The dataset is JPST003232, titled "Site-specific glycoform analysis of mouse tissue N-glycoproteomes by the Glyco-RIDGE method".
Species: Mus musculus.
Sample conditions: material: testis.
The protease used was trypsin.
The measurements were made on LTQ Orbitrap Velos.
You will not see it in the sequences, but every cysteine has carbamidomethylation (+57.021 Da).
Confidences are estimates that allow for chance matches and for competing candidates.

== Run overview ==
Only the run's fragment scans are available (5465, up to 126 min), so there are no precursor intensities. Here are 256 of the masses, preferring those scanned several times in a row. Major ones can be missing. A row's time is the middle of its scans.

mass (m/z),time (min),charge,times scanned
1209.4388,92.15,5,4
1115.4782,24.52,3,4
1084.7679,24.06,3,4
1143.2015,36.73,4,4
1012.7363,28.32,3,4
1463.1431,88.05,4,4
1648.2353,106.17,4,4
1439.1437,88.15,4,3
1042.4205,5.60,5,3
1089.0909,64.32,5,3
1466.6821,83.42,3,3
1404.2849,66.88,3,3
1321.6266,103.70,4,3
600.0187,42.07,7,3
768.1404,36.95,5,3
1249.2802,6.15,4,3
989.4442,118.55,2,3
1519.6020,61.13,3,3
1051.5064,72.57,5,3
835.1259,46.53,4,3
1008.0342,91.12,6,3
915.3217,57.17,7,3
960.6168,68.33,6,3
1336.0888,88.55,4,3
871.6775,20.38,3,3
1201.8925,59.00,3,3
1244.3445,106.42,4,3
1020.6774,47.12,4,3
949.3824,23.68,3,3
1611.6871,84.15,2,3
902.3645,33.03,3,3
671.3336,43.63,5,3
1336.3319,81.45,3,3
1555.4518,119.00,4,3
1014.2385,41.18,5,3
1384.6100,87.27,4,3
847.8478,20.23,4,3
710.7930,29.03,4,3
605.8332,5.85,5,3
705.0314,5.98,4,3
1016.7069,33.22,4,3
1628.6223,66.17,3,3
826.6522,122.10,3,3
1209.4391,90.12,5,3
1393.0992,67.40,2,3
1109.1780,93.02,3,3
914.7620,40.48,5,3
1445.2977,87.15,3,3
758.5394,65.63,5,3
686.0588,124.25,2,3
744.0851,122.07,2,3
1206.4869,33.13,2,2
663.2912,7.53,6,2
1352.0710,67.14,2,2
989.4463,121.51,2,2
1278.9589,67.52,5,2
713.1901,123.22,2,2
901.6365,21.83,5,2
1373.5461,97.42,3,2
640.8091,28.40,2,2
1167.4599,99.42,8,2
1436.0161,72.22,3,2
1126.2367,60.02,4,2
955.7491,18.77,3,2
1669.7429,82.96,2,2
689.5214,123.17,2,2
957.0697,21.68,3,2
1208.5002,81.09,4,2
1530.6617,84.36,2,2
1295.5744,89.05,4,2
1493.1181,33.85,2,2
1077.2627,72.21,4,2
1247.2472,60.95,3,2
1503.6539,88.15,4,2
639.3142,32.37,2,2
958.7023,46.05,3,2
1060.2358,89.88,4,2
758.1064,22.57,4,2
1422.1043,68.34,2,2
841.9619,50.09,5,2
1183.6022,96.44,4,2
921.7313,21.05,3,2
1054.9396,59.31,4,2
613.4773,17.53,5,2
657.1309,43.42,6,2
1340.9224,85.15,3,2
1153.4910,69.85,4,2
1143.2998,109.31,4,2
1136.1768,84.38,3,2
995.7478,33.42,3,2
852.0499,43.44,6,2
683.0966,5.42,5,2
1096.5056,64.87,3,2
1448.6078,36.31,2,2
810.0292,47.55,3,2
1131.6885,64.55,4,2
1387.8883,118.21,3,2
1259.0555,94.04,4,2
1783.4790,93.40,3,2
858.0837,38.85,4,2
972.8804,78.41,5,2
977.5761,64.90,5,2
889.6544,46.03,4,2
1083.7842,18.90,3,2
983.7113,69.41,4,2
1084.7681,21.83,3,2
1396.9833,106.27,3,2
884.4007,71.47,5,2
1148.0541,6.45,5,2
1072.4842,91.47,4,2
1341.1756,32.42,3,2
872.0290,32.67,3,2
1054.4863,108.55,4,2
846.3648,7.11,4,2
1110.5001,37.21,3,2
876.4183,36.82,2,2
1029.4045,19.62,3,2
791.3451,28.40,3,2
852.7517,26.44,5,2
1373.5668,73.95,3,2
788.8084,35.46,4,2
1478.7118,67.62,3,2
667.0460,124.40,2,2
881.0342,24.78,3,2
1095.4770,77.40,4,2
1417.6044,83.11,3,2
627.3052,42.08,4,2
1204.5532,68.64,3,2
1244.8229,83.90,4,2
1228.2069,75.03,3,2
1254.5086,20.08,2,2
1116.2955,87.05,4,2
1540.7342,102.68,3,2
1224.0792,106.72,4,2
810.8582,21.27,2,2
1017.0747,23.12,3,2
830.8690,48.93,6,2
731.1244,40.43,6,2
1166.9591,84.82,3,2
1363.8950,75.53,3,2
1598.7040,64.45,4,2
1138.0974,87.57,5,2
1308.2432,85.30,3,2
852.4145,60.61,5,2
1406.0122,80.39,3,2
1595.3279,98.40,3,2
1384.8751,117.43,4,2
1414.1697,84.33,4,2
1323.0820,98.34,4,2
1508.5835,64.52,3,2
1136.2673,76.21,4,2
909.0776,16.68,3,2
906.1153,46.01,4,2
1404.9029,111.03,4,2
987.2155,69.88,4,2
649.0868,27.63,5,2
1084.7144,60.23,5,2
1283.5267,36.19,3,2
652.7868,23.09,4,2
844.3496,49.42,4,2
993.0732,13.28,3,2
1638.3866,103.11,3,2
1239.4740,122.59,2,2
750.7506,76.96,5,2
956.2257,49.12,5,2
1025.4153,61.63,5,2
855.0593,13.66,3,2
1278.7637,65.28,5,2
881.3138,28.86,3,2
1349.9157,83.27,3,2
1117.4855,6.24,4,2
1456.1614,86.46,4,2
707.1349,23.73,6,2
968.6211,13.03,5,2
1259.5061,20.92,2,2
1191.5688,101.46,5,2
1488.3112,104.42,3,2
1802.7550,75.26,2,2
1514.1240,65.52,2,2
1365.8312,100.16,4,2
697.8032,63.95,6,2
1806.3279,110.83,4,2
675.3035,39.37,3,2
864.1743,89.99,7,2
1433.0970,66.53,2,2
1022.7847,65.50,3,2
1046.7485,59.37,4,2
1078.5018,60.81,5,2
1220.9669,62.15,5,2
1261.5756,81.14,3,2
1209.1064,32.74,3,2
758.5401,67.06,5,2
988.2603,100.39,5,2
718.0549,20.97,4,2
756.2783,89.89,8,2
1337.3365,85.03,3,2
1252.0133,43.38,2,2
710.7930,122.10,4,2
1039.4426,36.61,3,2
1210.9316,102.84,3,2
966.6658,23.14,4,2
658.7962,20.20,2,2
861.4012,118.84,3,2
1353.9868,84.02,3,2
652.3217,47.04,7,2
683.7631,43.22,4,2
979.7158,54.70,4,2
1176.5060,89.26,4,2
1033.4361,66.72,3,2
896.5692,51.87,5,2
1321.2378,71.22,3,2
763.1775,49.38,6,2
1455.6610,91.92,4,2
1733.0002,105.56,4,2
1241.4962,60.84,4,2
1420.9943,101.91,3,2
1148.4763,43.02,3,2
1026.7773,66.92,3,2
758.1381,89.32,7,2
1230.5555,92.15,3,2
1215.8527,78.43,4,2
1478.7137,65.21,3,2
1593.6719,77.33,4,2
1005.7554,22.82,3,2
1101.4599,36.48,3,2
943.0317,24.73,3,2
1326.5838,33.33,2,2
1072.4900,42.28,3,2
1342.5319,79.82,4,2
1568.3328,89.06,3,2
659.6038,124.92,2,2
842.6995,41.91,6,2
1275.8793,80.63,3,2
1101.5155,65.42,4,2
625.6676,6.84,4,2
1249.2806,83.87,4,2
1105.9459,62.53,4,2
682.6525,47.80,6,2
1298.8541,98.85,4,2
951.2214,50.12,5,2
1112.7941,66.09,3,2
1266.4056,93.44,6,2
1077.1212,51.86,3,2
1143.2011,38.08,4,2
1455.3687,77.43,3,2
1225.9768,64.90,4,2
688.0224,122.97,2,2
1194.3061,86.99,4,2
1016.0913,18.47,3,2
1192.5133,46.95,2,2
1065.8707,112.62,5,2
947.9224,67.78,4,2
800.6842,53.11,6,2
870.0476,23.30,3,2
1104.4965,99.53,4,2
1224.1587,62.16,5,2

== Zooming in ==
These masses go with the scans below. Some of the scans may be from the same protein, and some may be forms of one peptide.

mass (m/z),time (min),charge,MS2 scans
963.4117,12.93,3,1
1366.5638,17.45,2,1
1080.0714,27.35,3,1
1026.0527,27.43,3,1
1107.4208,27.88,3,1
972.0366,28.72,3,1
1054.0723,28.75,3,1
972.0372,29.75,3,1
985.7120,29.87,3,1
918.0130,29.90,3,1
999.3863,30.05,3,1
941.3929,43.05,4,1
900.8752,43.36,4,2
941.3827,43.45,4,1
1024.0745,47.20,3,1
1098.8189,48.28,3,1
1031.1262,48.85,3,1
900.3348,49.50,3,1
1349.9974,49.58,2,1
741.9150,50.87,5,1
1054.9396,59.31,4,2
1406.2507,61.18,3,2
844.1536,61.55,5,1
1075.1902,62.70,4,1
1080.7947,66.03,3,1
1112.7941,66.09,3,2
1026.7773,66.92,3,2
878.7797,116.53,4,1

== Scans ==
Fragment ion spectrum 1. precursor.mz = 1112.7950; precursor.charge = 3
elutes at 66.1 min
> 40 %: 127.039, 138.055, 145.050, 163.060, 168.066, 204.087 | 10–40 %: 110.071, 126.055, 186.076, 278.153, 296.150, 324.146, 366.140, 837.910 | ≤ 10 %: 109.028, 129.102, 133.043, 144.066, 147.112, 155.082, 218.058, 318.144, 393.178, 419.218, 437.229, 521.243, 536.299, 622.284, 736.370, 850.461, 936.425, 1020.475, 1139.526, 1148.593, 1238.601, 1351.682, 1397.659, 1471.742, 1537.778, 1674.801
Rank 1: HWLVSN[+1864.6342]ITGADMK
Match confidence: probable
Peak labels: HexNAc fragment oxonium 138.055, HexNAc oxonium 204.087, HexNAc-2H2O oxonium 168.066, b2 324.146, HexNAc-H2O oxonium 186.076, Y1 2+ 837.910, imm(H) 110.071, a2 296.150, y2 278.153, HexHexNAc oxonium 366.140, Y0 1471.742, Y1 1674.801, Y0 2+ 736.370, HexNAc fragment oxonium 144.066, b4 536.299, y6 622.284, b3 437.229, y1 147.112, b3-H2O 419.218, y5 521.243, y11 1148.593, y1-H2O 129.102, b7 850.461, y3 393.178, Y3 2+ 1020.475

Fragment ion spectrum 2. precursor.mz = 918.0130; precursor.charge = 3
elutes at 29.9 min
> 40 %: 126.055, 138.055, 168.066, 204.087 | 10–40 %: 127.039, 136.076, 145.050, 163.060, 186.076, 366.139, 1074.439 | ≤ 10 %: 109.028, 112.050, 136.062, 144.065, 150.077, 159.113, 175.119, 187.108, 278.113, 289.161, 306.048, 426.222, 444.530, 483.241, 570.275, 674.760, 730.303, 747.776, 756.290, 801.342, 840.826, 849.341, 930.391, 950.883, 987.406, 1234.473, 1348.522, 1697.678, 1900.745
Rank 1: SVYNCSGEACSGHNR, glycosylated (about 1054 Da of glycan, composition uncertain)
Match confidence: probable
Peak labels: HexNAc fragment oxonium 138.055, HexNAc oxonium 204.087, HexNAc-2H2O oxonium 168.066, HexNAc-H2O oxonium 186.076, imm(Y) 136.076, y10 1074.439, HexHexNAc oxonium 366.139, a2 159.113, y7 801.342, y9 987.406, Y0 2+ 849.341, HexNAc fragment oxonium 144.065, y11 1234.473, y6 730.303, y5 570.275, y2 289.161, Y0 1697.678, Y1 1900.745, b2 187.108, y13 2+ 756.290, y1 175.119, y4 483.241, y8 930.391, int YN 278.113, y3 426.222, y12 2+ 674.760, Y1 2+ 950.883, y12 1348.522, y13-NH3 2+ 747.776

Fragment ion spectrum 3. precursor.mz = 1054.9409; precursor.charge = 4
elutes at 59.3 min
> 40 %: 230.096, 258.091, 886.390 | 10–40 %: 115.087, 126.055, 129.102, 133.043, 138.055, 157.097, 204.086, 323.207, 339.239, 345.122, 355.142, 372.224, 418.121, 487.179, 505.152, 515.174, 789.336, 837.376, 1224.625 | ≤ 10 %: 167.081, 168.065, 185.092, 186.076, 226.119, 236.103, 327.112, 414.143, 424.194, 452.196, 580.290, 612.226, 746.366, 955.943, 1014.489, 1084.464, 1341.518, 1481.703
Rank 1: SPCCPPKPCPCPPPCPCPCPATCPCPLKPPCCPQK
Match confidence: probable
Peak labels: y7 886.390, imm(C(cam)) 133.043, int PPK 323.207, int PCCP 515.174, int PCC 418.121, y1-H2O 129.102, b4 505.152, int CPP 355.142, y3 372.224, a2 157.097, b3 345.122, int PLK 339.239, y10 1224.625, y6 789.336, int PCPP 452.196, int PPKPC 580.290, y12 1481.703, b11 1341.518, b3-H2O 327.112, b2 185.092, b2-H2O 167.081, int PCCPP 612.226, y16 2+ 955.943, y8 1014.489

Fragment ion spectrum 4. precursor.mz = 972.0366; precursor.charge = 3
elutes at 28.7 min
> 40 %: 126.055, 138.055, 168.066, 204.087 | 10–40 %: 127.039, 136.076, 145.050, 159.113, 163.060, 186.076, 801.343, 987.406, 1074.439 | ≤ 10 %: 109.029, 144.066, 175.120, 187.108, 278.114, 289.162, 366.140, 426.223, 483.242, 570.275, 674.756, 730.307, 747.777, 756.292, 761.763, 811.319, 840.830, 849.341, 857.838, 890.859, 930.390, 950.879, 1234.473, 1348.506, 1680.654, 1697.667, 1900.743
Rank 1: SVYN[+1216.4229]CSGEACSGHNR
Match confidence: probable
Peak labels: HexNAc fragment oxonium 138.055, HexNAc oxonium 204.087, HexNAc-2H2O oxonium 168.066, HexNAc-H2O oxonium 186.076, y7 801.343, imm(Y) 136.076, y10 1074.439, y9 987.406, a2 159.113, Y0 2+ 849.341, HexHexNAc oxonium 366.140, y11 1234.473, y6 730.307, HexNAc fragment oxonium 144.066, y5 570.275, Y1 2+ 950.879, y2 289.162, y13 2+ 756.292, Y1 1900.743, b2 187.108, Y0 1697.667, y4 483.242, y12 2+ 674.756, y1 175.120, y12 1348.506, int YN 278.114, y13-NH3 2+ 747.777, y3 426.223, y8 930.390

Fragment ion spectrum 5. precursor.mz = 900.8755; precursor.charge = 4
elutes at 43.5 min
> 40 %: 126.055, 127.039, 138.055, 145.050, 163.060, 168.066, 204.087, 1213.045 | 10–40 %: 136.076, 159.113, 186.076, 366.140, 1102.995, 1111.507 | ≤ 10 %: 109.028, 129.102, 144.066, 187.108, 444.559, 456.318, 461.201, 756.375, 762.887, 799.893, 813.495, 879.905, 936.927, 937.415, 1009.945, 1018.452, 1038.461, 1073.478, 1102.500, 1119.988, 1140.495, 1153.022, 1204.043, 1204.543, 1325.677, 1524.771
Rank 1: SVYNCSGEACSGHNRSPLVK plus an N-glycan of composition HexNAc2Hex6 (+1378.476 Da), site not determined
Match confidence: probable
Peak labels: HexNAc oxonium 204.087, HexNAc fragment oxonium 138.055, HexNAc-2H2O oxonium 168.066, Y1 2+ 1213.045, Y0 2+ 1111.507, HexNAc-H2O oxonium 186.076, a2 159.113, HexHexNAc oxonium 366.140, imm(Y) 136.076, HexNAc fragment oxonium 144.066, y16 2+ 879.905, y18 2+ 1018.452, y4 456.318, y15 2+ 799.893, y1-H2O 129.102, b19 2+ 1038.461, b2 187.108, y17 2+ 936.927, y18-NH3 2+ 1009.945, y14 2+ 756.375, y12 1325.677, y7 813.495

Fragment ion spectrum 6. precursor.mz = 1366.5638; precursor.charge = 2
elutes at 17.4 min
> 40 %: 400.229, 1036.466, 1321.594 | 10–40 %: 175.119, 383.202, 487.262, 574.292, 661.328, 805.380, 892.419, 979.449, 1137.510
Rank 1: GGGGNSSSSGSGSGSGSGSPSTGSSGSSSSPGAR
Match confidence: probable
Peak labels: y15 1321.594, y4 400.229, y12 1036.466, y5 487.262, y4-NH3 383.202, y1 175.119, y6 574.292, y13 1137.510, y9 805.380, y10 892.419, y11 979.449, y7 661.328

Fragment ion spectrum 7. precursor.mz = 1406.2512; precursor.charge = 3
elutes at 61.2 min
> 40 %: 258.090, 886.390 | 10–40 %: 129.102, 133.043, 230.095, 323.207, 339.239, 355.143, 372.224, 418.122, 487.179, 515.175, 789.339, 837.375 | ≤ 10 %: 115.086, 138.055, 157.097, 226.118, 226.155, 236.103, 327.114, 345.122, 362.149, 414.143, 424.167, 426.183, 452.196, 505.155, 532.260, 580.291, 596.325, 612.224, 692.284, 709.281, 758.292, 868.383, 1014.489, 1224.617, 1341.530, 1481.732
The same neutral mass as scan 3, at another charge, but 2 min later. Shared peaks include that scan's b4, b11, y3, y6, y7, y8, y10 and y12.
Rank 1: SPCCPPKPCPCPPPCPCPCPATCPCPLKPPCCPQK
Match confidence: probable
Peak labels: y7 886.390, int PPK 323.207, int PCCP 515.175, imm(C(cam)) 133.043, int PCC 418.122, y6 789.339, y3 372.224, int PLK 339.239, y1-H2O 129.102, int CPP 355.143, b4 505.155, b3-H2O 327.114, b3 345.122, int PCPP 452.196, y8 1014.489, int PPKPC 580.291, int PCPCPP 709.281, y10 1224.617, int PCCPP 612.224, y12 1481.732, a2 157.097, y4 532.260, b11 1341.530, y5 692.284, int PCPLK 596.325, int PCPA 426.183

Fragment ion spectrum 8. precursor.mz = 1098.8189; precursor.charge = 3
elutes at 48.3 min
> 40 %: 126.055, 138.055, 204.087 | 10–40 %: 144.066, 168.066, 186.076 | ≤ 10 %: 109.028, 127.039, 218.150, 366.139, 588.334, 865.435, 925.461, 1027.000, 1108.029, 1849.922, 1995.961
Rank 1: no peptide assigned

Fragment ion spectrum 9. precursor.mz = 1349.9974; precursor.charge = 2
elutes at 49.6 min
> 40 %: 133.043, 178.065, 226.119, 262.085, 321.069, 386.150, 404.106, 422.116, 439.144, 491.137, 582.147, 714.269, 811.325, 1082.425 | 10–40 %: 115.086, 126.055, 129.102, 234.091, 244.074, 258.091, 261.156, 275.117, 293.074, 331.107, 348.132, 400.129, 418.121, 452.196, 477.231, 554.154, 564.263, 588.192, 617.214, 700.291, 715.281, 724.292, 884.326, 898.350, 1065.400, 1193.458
Rank 1: CTCCPQPPPCCAQPTCCSSENK
Match confidence: probable
Peak labels: y9 1082.425, a1 133.043, b3 422.116, int CC 321.069, b2 262.085, b3-H2O 404.106, int PQ 226.119, int PPCCAQ 714.269, int CPQ 386.150, b4 582.147, y2 261.156, int CP 258.091, a4 554.154, y5 564.263, int PCCAQ 617.214, y15 2+ 898.350, a2 234.091, y7 884.326, y1-H2O 129.102, b2-H2O 244.074, y9-NH3 1065.400, int CC-CO 293.074, int CCP 418.121, int PPPC 452.196, y6 724.292, y4 477.231, y10-NH3 1193.458

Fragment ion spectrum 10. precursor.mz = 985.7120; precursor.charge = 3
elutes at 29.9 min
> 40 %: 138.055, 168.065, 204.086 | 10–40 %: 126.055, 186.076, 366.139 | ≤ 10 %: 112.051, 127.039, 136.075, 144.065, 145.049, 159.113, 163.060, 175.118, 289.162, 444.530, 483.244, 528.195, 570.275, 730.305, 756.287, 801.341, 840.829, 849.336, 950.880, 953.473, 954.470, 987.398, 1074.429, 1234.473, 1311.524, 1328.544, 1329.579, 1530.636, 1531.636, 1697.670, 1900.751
Rank 1: SVYN[+1257.4494]CSGEACSGHNR
Match confidence: probable
Peak labels: HexNAc fragment oxonium 138.055, HexNAc oxonium 204.086, HexNAc-2H2O oxonium 168.065, HexNAc-H2O oxonium 186.076, HexHexNAc oxonium 366.139, HexNAc fragment oxonium 144.065, Y1 1900.751, y10 1074.429, y7 801.341, y9 987.398, imm(Y) 136.075, y11 1234.473, Y0 2+ 849.336, a2 159.113, y6 730.305, Y1 2+ 950.880, y2 289.162, Y0 1697.670, y5 570.275, y13 2+ 756.287, y4 483.244, y1 175.118, Hex2HexNAc oxonium 528.195

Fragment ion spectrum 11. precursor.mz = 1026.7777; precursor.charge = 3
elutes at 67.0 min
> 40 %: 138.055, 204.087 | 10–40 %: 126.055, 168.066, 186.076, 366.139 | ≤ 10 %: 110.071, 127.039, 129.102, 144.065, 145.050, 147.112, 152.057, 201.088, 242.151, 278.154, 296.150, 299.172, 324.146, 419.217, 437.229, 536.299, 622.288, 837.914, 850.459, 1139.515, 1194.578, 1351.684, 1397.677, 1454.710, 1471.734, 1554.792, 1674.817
Rank 1: HWLVSNITGADMK with an N-glycan of about 1607 Da, composition not settled
Match confidence: probable
Peak labels: HexNAc fragment oxonium 138.055, HexNAc oxonium 204.087, HexNAc-2H2O oxonium 168.066, HexNAc-H2O oxonium 186.076, HexHexNAc oxonium 366.139, HexNAc fragment oxonium 144.065, b2 324.146, imm(H) 110.071, Y0 1471.734, a2 296.150, Y1 2+ 837.914, Y1 1674.817, y2 278.154, b4 536.299, b3 437.229, y1-H2O 129.102, y6 622.288, y1 147.112, b7 850.459, b3-H2O 419.217

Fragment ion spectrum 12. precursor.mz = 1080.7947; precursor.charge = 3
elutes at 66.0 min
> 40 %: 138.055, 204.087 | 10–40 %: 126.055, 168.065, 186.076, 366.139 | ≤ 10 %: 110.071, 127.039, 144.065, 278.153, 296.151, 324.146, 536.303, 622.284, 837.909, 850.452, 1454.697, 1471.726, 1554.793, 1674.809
Rank 1: HWLVSNITGADMK plus an N-glycan near 1769 Da; its composition is open
Match confidence: probable
Peak labels: HexNAc fragment oxonium 138.055, HexNAc oxonium 204.087, HexNAc-2H2O oxonium 168.065, HexNAc-H2O oxonium 186.076, HexHexNAc oxonium 366.139, HexNAc fragment oxonium 144.065, b2 324.146, Y0 1471.726, Y1 1674.809, imm(H) 110.071, y2 278.153, a2 296.151, Y1 2+ 837.909, b7 850.452, b4 536.303, y6 622.284

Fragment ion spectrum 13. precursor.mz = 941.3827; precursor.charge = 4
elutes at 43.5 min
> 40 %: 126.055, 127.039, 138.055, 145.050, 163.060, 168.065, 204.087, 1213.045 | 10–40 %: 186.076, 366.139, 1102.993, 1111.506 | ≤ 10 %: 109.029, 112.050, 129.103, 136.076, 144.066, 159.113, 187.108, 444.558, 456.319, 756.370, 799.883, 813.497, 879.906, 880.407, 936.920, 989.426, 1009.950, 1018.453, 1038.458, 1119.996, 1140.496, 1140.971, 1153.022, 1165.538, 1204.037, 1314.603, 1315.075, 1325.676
Rank 1: SVYNCSGEACSGHNRSPLVK carrying about 1541 Da of N-glycan of unsettled composition
Match confidence: probable
Peak labels: HexNAc fragment oxonium 138.055, HexNAc oxonium 204.087, Y1 2+ 1213.045, HexNAc-2H2O oxonium 168.065, Y0 2+ 1111.506, HexNAc-H2O oxonium 186.076, HexHexNAc oxonium 366.139, a2 159.113, HexNAc fragment oxonium 144.066, imm(Y) 136.076, y16 2+ 13C 880.407, y18 2+ 1018.453, y4 456.319, y15 2+ 799.883, y16 2+ 879.906, b2 187.108, b19 2+ 1038.458, y17 2+ 936.920, Y2 2+ 1314.603, y7 813.497, y12 1325.676, y18-NH3 2+ 1009.950, y1-H2O 129.103, y14 2+ 756.370

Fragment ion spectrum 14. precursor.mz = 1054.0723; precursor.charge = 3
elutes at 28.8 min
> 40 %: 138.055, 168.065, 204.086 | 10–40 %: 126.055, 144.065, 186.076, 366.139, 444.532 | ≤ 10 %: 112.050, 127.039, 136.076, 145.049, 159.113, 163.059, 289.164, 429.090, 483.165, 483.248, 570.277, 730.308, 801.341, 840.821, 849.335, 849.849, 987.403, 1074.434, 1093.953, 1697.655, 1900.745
Rank 1: SVYN[+1460.5288]CSGEACSGHNR as its M+2 isotope
Match confidence: probable
Peak labels: HexNAc fragment oxonium 138.055, HexNAc oxonium 204.086, HexNAc-2H2O oxonium 168.065, HexNAc-H2O oxonium 186.076, HexHexNAc oxonium 366.139, HexNAc fragment oxonium 144.065, Y1 1900.745, y7 801.341, Y0 2+ 849.335, y9 987.403, y5 570.277, y10 1074.434, y6 730.308, imm(Y) 136.076, y4 483.248, a2 159.113, Y0 1697.655, y2 289.164

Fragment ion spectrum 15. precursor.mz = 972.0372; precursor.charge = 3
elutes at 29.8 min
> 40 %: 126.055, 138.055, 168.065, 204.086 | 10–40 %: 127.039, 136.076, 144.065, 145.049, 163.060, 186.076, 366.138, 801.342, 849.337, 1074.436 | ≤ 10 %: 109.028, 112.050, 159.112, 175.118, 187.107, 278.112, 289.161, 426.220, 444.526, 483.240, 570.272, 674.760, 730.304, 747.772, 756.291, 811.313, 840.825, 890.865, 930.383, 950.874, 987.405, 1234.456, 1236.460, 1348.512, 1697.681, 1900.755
Rank 1: SVYN[+1216.4229]CSGEACSGHNR
Match confidence: probable
Peak labels: HexNAc fragment oxonium 138.055, HexNAc oxonium 204.086, HexNAc-2H2O oxonium 168.065, HexNAc-H2O oxonium 186.076, y10 1074.436, imm(Y) 136.076, HexHexNAc oxonium 366.138, Y0 2+ 849.337, y7 801.342, HexNAc fragment oxonium 144.065, a2 159.112, y9 987.405, y6 730.304, y11 1234.456, y5 570.272, Y1 1900.755, y13 2+ 756.291, y2 289.161, Y1 2+ 950.874, Y0 1697.681, b2 187.107, y4 483.240, y1 175.118, y13-NH3 2+ 747.772, int YN 278.112, y12 2+ 674.760, y8 930.383, y3 426.220, y12 1348.512

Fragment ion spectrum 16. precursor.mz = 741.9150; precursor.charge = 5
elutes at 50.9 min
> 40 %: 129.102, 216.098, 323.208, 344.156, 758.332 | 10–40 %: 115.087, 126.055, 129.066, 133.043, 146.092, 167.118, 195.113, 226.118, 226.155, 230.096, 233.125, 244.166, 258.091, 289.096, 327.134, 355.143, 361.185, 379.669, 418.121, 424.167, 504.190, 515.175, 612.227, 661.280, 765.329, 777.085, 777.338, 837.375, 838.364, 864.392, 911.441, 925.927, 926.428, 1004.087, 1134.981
Rank 1: TNQCPPPCCPPKPCCPPKPCCPQ[+0.9840]KPPCCPK
Match confidence: probable
Peak labels: y6 758.332, y1-H2O 129.102, int PPK 323.208, b2 216.098, b3 344.156, y2-H2O 226.155, int PCC 418.121, imm(C(cam)) 133.043, int PPCC 515.175, y2 244.166, b3-NH3 327.134, int CPP 355.143, y15 2+ 926.428, y5 661.280, int PPPCC 612.227, b7-H2O 777.338, y6 2+ 379.669, y18 2+ 1134.981, y12 2+ 765.329, b4 504.190, y21 3+ 864.392

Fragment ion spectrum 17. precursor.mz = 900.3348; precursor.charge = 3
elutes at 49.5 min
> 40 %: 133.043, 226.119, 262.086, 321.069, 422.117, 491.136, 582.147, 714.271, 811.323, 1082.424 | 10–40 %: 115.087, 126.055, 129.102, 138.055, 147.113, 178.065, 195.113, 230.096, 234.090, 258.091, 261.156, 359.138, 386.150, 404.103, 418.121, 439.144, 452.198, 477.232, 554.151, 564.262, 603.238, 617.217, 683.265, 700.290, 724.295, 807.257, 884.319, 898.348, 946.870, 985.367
Same neutral mass as scan 9, in a different charge state and at about the same time. Recurring here: that scan's b4, y2, y4, y5, y6, y7, y9 and y15 2+.
Rank 1: CTCCPQPPPCCAQPTCCSSENK
Match confidence: secure
Peak labels: y9 1082.424, a1 133.043, b4 582.147, int PQ 226.119, int CC 321.069, int PPCCAQ 714.271, b3 422.117, b2 262.086, y1-H2O 129.102, b6 807.257, y2 261.156, int CPQ 386.150, y15 2+ 898.348, int CP 258.091, b3-H2O 404.103, y5 564.262, int PCCAQ 617.217, a4 554.151, y6 724.295, y4 477.232, int PPPC 452.198, y7 884.319, int CP-CO 230.096, y8 985.367, a2 234.090, int PTC 359.138, int CCP 418.121, y16 2+ 946.870, y1 147.113, int PPPCCA 683.265, int PP 195.113

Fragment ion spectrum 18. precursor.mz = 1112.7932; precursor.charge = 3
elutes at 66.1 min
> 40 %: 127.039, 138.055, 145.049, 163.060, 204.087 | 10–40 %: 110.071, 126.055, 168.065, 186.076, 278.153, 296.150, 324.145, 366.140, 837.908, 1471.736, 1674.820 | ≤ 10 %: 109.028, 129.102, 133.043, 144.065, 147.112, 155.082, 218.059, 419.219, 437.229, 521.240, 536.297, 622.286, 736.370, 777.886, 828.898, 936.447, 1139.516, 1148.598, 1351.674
Rank 1: HWLVSN[+1864.6342]ITGADMK
Match confidence: probable
Peak labels: HexNAc fragment oxonium 138.055, HexNAc oxonium 204.087, HexNAc-2H2O oxonium 168.065, b2 324.145, Y1 2+ 837.908, HexNAc-H2O oxonium 186.076, imm(H) 110.071, a2 296.150, y2 278.153, HexHexNAc oxonium 366.140, Y1 1674.820, Y0 1471.736, HexNAc fragment oxonium 144.065, Y0 2+ 736.370, y6 622.286, b3 437.229, b3-H2O 419.219, y5 521.240, y1-H2O 129.102, b4 536.297, y1 147.112, y9 936.447, y11 1148.598

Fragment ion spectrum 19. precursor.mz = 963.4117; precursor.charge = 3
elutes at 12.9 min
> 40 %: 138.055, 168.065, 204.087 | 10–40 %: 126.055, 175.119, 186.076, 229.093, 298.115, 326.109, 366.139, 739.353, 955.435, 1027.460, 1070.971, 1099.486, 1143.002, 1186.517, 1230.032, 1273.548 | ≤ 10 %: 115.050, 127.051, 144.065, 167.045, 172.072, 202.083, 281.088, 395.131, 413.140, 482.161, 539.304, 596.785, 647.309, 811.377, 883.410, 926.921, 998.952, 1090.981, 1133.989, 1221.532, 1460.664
Rank 1: GGGGNSSSSGSGSGSGSGSPSTGSSGSSSSPGARR
Match confidence: secure
Peak labels: y26 2+ 1099.486, y16 2+ 739.353, y27 2+ 1143.002, y28 2+ 1186.517, y29 2+ 1230.032, y24 2+ 1027.460, b5-NH3 326.109, y1 175.119, b4 229.093, y30 2+ 1273.548, y22 2+ 955.435, y25 2+ 1070.971, y23 2+ 998.952, b3 172.072, y20 2+ 883.410, y13 2+ 596.785, b6-NH3 413.140, y18 2+ 811.377, b2 115.050, y29-NH3 2+ 1221.532, y5-NH3 539.304, y21 2+ 926.921, y27-H2O 2+ 1133.989, int NS 202.083, y26-NH3 2+ 1090.981, y14 2+ 647.309, y16-NH3 1460.664

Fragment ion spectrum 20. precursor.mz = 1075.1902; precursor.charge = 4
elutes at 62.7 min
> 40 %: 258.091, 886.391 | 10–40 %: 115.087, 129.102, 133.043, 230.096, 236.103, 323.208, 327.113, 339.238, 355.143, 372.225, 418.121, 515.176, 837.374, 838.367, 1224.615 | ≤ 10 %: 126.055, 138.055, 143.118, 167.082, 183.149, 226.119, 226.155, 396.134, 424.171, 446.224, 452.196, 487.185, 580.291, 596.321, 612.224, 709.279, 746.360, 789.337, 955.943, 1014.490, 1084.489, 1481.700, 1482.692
Rank 1: S[+79.9663]PCCPPKPCPCPPPCPCPCPATCPCPLKPPCCPQK as its M+1 isotope
Match confidence: probable
Peak labels: y7 886.391, int PPK 323.208, b3-H3PO4 327.113, int PCCP 515.176, imm(C(cam)) 133.043, y1-H2O 129.102, y3 372.225, int CPP 355.143, y10 1224.615, int PCC 418.121, int PLK 339.238, y6 789.337, int PCPP 452.196, y12 13C 1482.692, b2-H3PO4 167.082, y8 1014.490, y18 2+ 1084.489, y12 1481.700, y16 2+ 955.943, int PCPCPP 709.279, int PCCPP 612.224, int PPKPC 580.291, int PCPLK 596.321

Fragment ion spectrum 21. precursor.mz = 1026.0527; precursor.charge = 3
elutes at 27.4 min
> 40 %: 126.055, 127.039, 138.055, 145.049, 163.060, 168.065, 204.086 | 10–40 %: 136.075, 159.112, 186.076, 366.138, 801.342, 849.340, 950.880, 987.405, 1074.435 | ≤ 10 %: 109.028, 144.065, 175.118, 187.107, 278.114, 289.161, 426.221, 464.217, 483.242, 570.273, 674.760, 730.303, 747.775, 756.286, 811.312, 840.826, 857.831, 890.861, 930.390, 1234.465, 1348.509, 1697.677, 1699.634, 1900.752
Rank 1: SVYN[+1378.4757]CSGEACSGHNR
Match confidence: probable
Peak labels: HexNAc fragment oxonium 138.055, HexNAc oxonium 204.086, HexNAc-2H2O oxonium 168.065, HexNAc-H2O oxonium 186.076, y7 801.342, Y0 2+ 849.340, y10 1074.435, HexHexNAc oxonium 366.138, y9 987.405, imm(Y) 136.075, Y1 2+ 950.880, a2 159.112, Y1 1900.752, y6 730.303, HexNAc fragment oxonium 144.065, y5 570.273, y2 289.161, y11 1234.465, y4 483.242, Y0 1697.677, b2 187.107, y1 175.118, y13 2+ 756.286, y12 2+ 674.760, y8 930.390, y3 426.221, y13-NH3 2+ 747.775, int YN 278.114, y12 1348.509, b4 464.217

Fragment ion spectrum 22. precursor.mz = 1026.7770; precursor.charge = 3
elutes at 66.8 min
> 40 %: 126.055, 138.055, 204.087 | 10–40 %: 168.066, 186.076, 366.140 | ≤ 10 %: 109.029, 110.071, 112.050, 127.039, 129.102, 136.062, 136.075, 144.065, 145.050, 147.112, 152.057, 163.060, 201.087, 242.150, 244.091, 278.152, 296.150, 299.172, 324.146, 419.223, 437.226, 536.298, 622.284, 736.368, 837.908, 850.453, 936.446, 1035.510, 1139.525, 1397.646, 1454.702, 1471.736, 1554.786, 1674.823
Rank 1: HWLVSNITGADMK plus an N-glycan near 1607 Da; its composition is open
Match confidence: probable
Peak labels: HexNAc fragment oxonium 138.055, HexNAc oxonium 204.087, HexNAc-2H2O oxonium 168.066, HexNAc-H2O oxonium 186.076, HexHexNAc oxonium 366.140, HexNAc fragment oxonium 144.065, imm(H) 110.071, b2 324.146, Y0 1471.736, Y1 1674.823, a2 296.150, y2 278.152, b7 850.453, b4 536.298, y1-H2O 129.102, Y1 2+ 837.908, y6 622.284, y1 147.112, b3 437.226, Y0 2+ 736.368, int GAD 244.091, b3-H2O 419.223, y10 1035.510, y9 936.446

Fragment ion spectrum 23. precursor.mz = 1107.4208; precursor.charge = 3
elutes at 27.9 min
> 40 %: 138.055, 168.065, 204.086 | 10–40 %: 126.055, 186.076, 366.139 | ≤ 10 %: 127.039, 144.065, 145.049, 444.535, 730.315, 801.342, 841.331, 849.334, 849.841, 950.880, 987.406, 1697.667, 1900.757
Rank 1: SVYN[+1622.5816]CSGEACSGHNR
Match confidence: probable
Peak labels: HexNAc fragment oxonium 138.055, HexNAc oxonium 204.086, HexNAc-2H2O oxonium 168.065, HexNAc-H2O oxonium 186.076, HexHexNAc oxonium 366.139, HexNAc fragment oxonium 144.065, Y1 1900.757, y7 801.342, Y0 2+ 13C 849.841, y9 987.406, y6 730.315, Y1 2+ 950.880, Y0 1697.667, Y0 2+ 849.334

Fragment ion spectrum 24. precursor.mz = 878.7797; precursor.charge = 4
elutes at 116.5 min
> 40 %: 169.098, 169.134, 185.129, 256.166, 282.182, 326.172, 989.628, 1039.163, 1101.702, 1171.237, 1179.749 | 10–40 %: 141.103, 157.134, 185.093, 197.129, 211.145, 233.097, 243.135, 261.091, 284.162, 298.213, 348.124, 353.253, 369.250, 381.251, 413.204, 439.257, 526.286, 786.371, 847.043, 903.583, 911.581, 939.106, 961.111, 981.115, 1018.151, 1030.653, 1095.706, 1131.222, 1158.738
Rank 1: MESPVELLAALPALVTALALLLAWLLLRRGAAR
Match confidence: probable
Peak labels: y22 2+ 1179.749, int ALP 282.182, y18 2+ 989.628, int PA 169.098, int PVE 326.172, int LAA 256.166, y22-NH3 2+ 1171.237, y19 2+ 1039.163, int PV-CO 169.134, int LA 185.129, int PVEL 439.257, int PV 197.129, y20 2+ 1095.706, int PA-CO 141.103, b2 261.091, y18-NH3 2+ 981.115, y17 2+ 939.106, y15 2+ 847.043, int ESPV 413.204, y16 2+ 903.583, y21 2+ 1131.222, b3 348.124, y19-NH3 2+ 1030.653, int LA-CO 157.134, a2 233.097, int PALV 381.251, int LLA 298.213, int SPV 284.162, int LLAA 369.250, int SP 185.093, int LP 211.145, int EL 243.135, b7 786.371

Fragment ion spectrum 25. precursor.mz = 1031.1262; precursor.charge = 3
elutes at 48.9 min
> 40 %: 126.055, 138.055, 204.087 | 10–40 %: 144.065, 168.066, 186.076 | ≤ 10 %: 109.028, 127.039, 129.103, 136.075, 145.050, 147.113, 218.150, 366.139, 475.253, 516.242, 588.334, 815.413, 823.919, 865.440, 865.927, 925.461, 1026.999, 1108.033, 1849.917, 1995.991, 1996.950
Rank 1: TREEGN[+1444.5339]GTTILQEAK
Match confidence: probable
Peak labels: HexNAc fragment oxonium 138.055, HexNAc oxonium 204.087, HexNAc-2H2O oxonium 168.066, HexNAc-H2O oxonium 186.076, HexNAc fragment oxonium 144.065, Y1 2+ 925.461, HexHexNAc oxonium 366.139, Y1 1849.917, y2 218.150, Y2 2+ 1026.999, y1 147.113, Y3 2+ 1108.033, y5 588.334, b4 516.242, Y0 2+ 823.919, y4 475.253, y1-H2O 129.103, Y1+Fuc 1995.991

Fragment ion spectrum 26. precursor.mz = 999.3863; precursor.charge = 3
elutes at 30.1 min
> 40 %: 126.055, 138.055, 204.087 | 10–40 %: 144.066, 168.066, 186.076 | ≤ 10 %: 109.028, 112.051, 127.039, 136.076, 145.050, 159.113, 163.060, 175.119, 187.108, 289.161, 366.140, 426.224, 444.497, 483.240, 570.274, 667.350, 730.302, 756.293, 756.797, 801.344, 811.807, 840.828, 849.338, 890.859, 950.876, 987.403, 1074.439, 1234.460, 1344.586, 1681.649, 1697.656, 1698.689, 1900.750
Rank 1: SVYN[+1298.4760]CSGEACSGHNR
Match confidence: probable
Peak labels: HexNAc fragment oxonium 138.055, HexNAc oxonium 204.087, HexNAc-2H2O oxonium 168.066, HexNAc-H2O oxonium 186.076, HexNAc fragment oxonium 144.066, HexHexNAc oxonium 366.140, Y1 1900.750, y7 801.344, imm(Y) 136.076, y9 987.403, y10 1074.439, y6 730.302, Y0 2+ 849.338, y11 1234.460, y2 289.161, Y0 1697.656, y5 570.274, a2 159.113, y4 483.240, y1 175.119, Y1 2+ 950.876, b2 187.108, y3 426.224, y13 2+ 13C 756.797, y13 2+ 756.293

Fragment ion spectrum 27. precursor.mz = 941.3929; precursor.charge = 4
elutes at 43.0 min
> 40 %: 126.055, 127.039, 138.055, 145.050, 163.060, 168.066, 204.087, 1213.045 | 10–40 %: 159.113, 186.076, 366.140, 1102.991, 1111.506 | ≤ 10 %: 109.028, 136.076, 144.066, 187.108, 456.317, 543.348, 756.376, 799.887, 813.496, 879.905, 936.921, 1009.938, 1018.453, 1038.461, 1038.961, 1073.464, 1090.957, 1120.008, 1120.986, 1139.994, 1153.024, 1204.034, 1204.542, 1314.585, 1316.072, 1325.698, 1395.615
Rank 1: SVYNCSGEACSGHNRSPLVK plus an N-glycan of composition HexNAc2Hex7 (+1540.529 Da), site not determined
Match confidence: probable
Peak labels: HexNAc oxonium 204.087, HexNAc fragment oxonium 138.055, Y1 2+ 1213.045, HexNAc-2H2O oxonium 168.066, Y0 2+ 1111.506, HexNAc-H2O oxonium 186.076, HexHexNAc oxonium 366.140, a2 159.113, imm(Y) 136.076, HexNAc fragment oxonium 144.066, y18 2+ 1018.453, b19 2+ 13C 1038.961, y4 456.317, y16 2+ 879.905, b2 187.108, b19 2+ 1038.461, y15 2+ 799.887, y17 2+ 936.921, Y2 2+ 1314.585, y7 813.496, y14 2+ 756.376, y12 1325.698, y18-NH3 2+ 1009.938, y5 543.348, Y3 2+ 1395.615

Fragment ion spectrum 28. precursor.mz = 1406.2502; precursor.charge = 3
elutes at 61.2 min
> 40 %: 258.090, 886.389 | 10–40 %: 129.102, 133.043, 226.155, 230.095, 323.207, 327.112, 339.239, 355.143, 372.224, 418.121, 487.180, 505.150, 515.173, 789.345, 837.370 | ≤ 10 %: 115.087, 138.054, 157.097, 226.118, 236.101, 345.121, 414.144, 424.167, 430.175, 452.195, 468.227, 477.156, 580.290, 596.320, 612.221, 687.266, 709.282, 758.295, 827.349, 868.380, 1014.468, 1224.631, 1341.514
Same precursor as scan 7 and at about the same time. Recurring here: that scan's b3, b4, b11, y3, y6, y7, y8 and y10.
Rank 1: SPCCPPKPCPCPPPCPCPCPATCPCPLKPPCCPQK
Match confidence: probable
Peak labels: y7 886.389, int PPK 323.207, int PCCP 515.173, imm(C(cam)) 133.043, y3 372.224, int PCC 418.121, y1-H2O 129.102, int CPP 355.143, int PLK 339.239, y6 789.345, b4 505.150, b3-H2O 327.112, b3 345.121, a2 157.097, y8 1014.468, b11 1341.514, y10 1224.631, int PCPCPP 709.282, int PCPLK 596.320, int PPKPC 580.290, int PCPP 452.195, int PCPL 468.227, int CPAT 430.175, int PCCPP 612.221, b7 827.349, a4 477.156

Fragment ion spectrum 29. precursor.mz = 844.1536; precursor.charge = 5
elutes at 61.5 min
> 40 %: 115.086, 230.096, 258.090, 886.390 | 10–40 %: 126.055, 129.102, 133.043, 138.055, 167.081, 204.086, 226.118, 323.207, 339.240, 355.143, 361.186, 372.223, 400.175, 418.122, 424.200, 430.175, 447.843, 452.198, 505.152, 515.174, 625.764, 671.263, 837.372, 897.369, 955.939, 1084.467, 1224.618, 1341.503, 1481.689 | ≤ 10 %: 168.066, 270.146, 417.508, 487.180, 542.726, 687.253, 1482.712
Same neutral mass as scan 7, in a different charge state and at about the same time. Recurring here: scan 7's b4, y3, y7 and y10.
Rank 1: SPCCPPKPCPCPPPCPCPCPATCPCPLKPPCCPQK
Match confidence: probable
Peak labels: y7 886.390, b11 2+ 671.263, imm(C(cam)) 133.043, y16 2+ 955.939, b4 505.152, int PCCP 515.174, int PCPP 452.198, int PPK 323.207, int PCC 418.122, y3 372.223, y1-H2O 129.102, y12 1481.689, int CPP 355.143, int CPAT 430.175, y10 1224.618, b2-H2O 167.081, int PLK 339.240, int PAT 270.146, b9 2+ 542.726, int PCPATC 687.253

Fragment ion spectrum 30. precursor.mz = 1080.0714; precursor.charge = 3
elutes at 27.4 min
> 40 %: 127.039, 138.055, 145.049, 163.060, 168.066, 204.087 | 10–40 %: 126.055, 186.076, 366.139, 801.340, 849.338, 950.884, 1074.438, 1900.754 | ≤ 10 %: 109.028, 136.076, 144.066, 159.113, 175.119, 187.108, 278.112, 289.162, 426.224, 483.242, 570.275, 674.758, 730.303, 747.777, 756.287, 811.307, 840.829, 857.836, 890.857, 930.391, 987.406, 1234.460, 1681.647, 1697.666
Rank 1: SVYN[+1540.5285]CSGEACSGHNR
Match confidence: probable
Peak labels: HexNAc oxonium 204.087, HexNAc fragment oxonium 138.055, HexNAc-2H2O oxonium 168.066, HexNAc-H2O oxonium 186.076, Y0 2+ 849.338, HexHexNAc oxonium 366.139, y7 801.340, Y1 1900.754, Y1 2+ 950.884, y10 1074.438, imm(Y) 136.076, y9 987.406, a2 159.113, y2 289.162, y11 1234.460, y5 570.275, y6 730.303, HexNAc fragment oxonium 144.066, y4 483.242, Y0 1697.666, y13-NH3 2+ 747.777, y12 2+ 674.758, y13 2+ 756.287, b2 187.108, y1 175.119, int YN 278.112, y3 426.224, y8 930.391

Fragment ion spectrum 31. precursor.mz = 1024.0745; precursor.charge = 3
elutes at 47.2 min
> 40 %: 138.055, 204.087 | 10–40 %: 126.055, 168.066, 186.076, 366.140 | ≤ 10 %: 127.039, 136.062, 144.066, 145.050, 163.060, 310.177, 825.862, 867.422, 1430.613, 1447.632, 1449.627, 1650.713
Rank 1: no peptide assigned

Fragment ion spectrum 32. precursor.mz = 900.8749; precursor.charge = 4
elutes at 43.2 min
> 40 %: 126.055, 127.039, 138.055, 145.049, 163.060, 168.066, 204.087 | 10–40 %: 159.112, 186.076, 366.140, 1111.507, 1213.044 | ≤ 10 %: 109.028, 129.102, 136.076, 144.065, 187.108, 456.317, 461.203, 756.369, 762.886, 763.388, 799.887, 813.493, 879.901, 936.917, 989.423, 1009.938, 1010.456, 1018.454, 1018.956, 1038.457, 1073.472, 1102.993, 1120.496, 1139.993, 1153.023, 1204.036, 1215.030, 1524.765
Rank 1: SVYNCSGEACSGHNRSPLVK, carrying an N-glycan of composition HexNAc2Hex6 (+1378.476 Da) at an undetermined site
Match confidence: probable
Peak labels: HexNAc fragment oxonium 138.055, HexNAc oxonium 204.087, HexNAc-2H2O oxonium 168.066, Y1 2+ 1213.044, Y0 2+ 1111.507, HexNAc-H2O oxonium 186.076, HexHexNAc oxonium 366.140, a2 159.112, imm(Y) 136.076, y18 2+ 13C 1018.956, HexNAc fragment oxonium 144.065, y18 2+ 1018.454, y16 2+ 879.901, y4 456.317, y1-H2O 129.102, b2 187.108, y15 2+ 799.887, b19 2+ 1038.457, y7 813.493, y18-NH3 2+ 1009.938, y17 2+ 936.917, y14 2+ 756.369

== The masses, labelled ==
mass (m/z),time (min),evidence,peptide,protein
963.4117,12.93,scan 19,GGGGNSSSSGSGSGSGSGSPSTGSSGSSSSPGARR,Asph
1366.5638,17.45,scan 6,GGGGNSSSSGSGSGSGSGSPSTGSSGSSSSPGAR,Asph
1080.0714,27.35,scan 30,SVYN[+1540.5285]CSGEACSGHNR,Naglu
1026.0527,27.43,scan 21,SVYN[+1378.4757]CSGEACSGHNR,Naglu
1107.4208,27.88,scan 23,SVYN[+1622.5816]CSGEACSGHNR,Naglu
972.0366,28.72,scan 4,SVYN[+1216.4229]CSGEACSGHNR,Naglu
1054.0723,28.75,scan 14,SVYN[+1460.5288]CSGEACSGHNR as its M+2 isotope,Naglu
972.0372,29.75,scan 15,SVYN[+1216.4229]CSGEACSGHNR,Naglu
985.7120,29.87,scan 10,SVYN[+1257.4494]CSGEACSGHNR,Naglu
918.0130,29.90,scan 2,SVYNCSGEACSGHNR plus an N-glycan near 1054 Da; its composition is open,Naglu
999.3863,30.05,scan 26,SVYN[+1298.4760]CSGEACSGHNR,Naglu
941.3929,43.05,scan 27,"SVYNCSGEACSGHNRSPLVK plus an N-glycan of composition HexNAc2Hex7 (+1540.529 Da), site not determined",Naglu
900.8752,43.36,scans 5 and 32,"SVYNCSGEACSGHNRSPLVK, carrying an N-glycan of composition HexNAc2Hex6 (+1378.476 Da) at an undetermined site",Naglu
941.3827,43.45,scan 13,SVYNCSGEACSGHNRSPLVK plus an N-glycan near 1541 Da; its composition is open,Naglu
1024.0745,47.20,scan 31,unassigned,-
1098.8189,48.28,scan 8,unassigned,-
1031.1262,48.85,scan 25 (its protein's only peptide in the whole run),TREEGN[+1444.5339]GTTILQEAK,Tmprss12 (rests on one peptide)
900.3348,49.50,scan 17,CTCCPQPPPCCAQPTCCSSENK,Smcp
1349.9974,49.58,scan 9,CTCCPQPPPCCAQPTCCSSENK,Smcp
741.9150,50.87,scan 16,TNQCPPPCCPPKPCCPPKPCCPQ[+0.9840]KPPCCPK,Smcp
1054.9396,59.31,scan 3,SPCCPPKPCPCPPPCPCPCPATCPCPLKPPCCPQK,Smcp
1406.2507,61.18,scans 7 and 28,SPCCPPKPCPCPPPCPCPCPATCPCPLKPPCCPQK,Smcp
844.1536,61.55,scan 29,SPCCPPKPCPCPPPCPCPCPATCPCPLKPPCCPQK,Smcp
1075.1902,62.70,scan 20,S[+79.9663]PCCPPKPCPCPPPCPCPCPATCPCPLKPPCCPQK as its M+1 isotope,Smcp
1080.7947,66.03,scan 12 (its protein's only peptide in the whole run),HWLVSNITGADMK carrying about 1769 Da of N-glycan of unsettled composition,Pebp4 (rests on one peptide)
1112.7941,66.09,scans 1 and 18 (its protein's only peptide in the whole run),HWLVSN[+1864.6342]ITGADMK,Pebp4 (rests on one peptide)
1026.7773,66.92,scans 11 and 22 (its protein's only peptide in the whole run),"HWLVSNITGADMK with an N-glycan of about 1607 Da, composition not settled",Pebp4 (rests on one peptide)
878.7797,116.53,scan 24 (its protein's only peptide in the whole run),MESPVELLAALPALVTALALLLAWLLLRRGAAR,Mxra7 (rests on one peptide)

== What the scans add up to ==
- Scans 2, 4, 5, 10, 13, 14, 15, 21, 23, 26, 27, 30 and 32: 2 peptides of Alpha-N-acetylglucosaminidase (Naglu, O88325). These scans cover residues 498-517 of its 739 residues.
- Scans 3, 7, 9, 16, 17, 20, 28 and 29: 3 peptides of Sperm mitochondrial-associated cysteine-rich protein (Smcp, P15265). These scans cover residues 7-36, 44-78 and 86-107 of its 143 residues.
- Scans 6 and 19: 2 peptides of Aspartyl/asparaginyl beta-hydroxylase (Asph, Q8BSY0). These scans cover residues 9-43 of its 741 residues.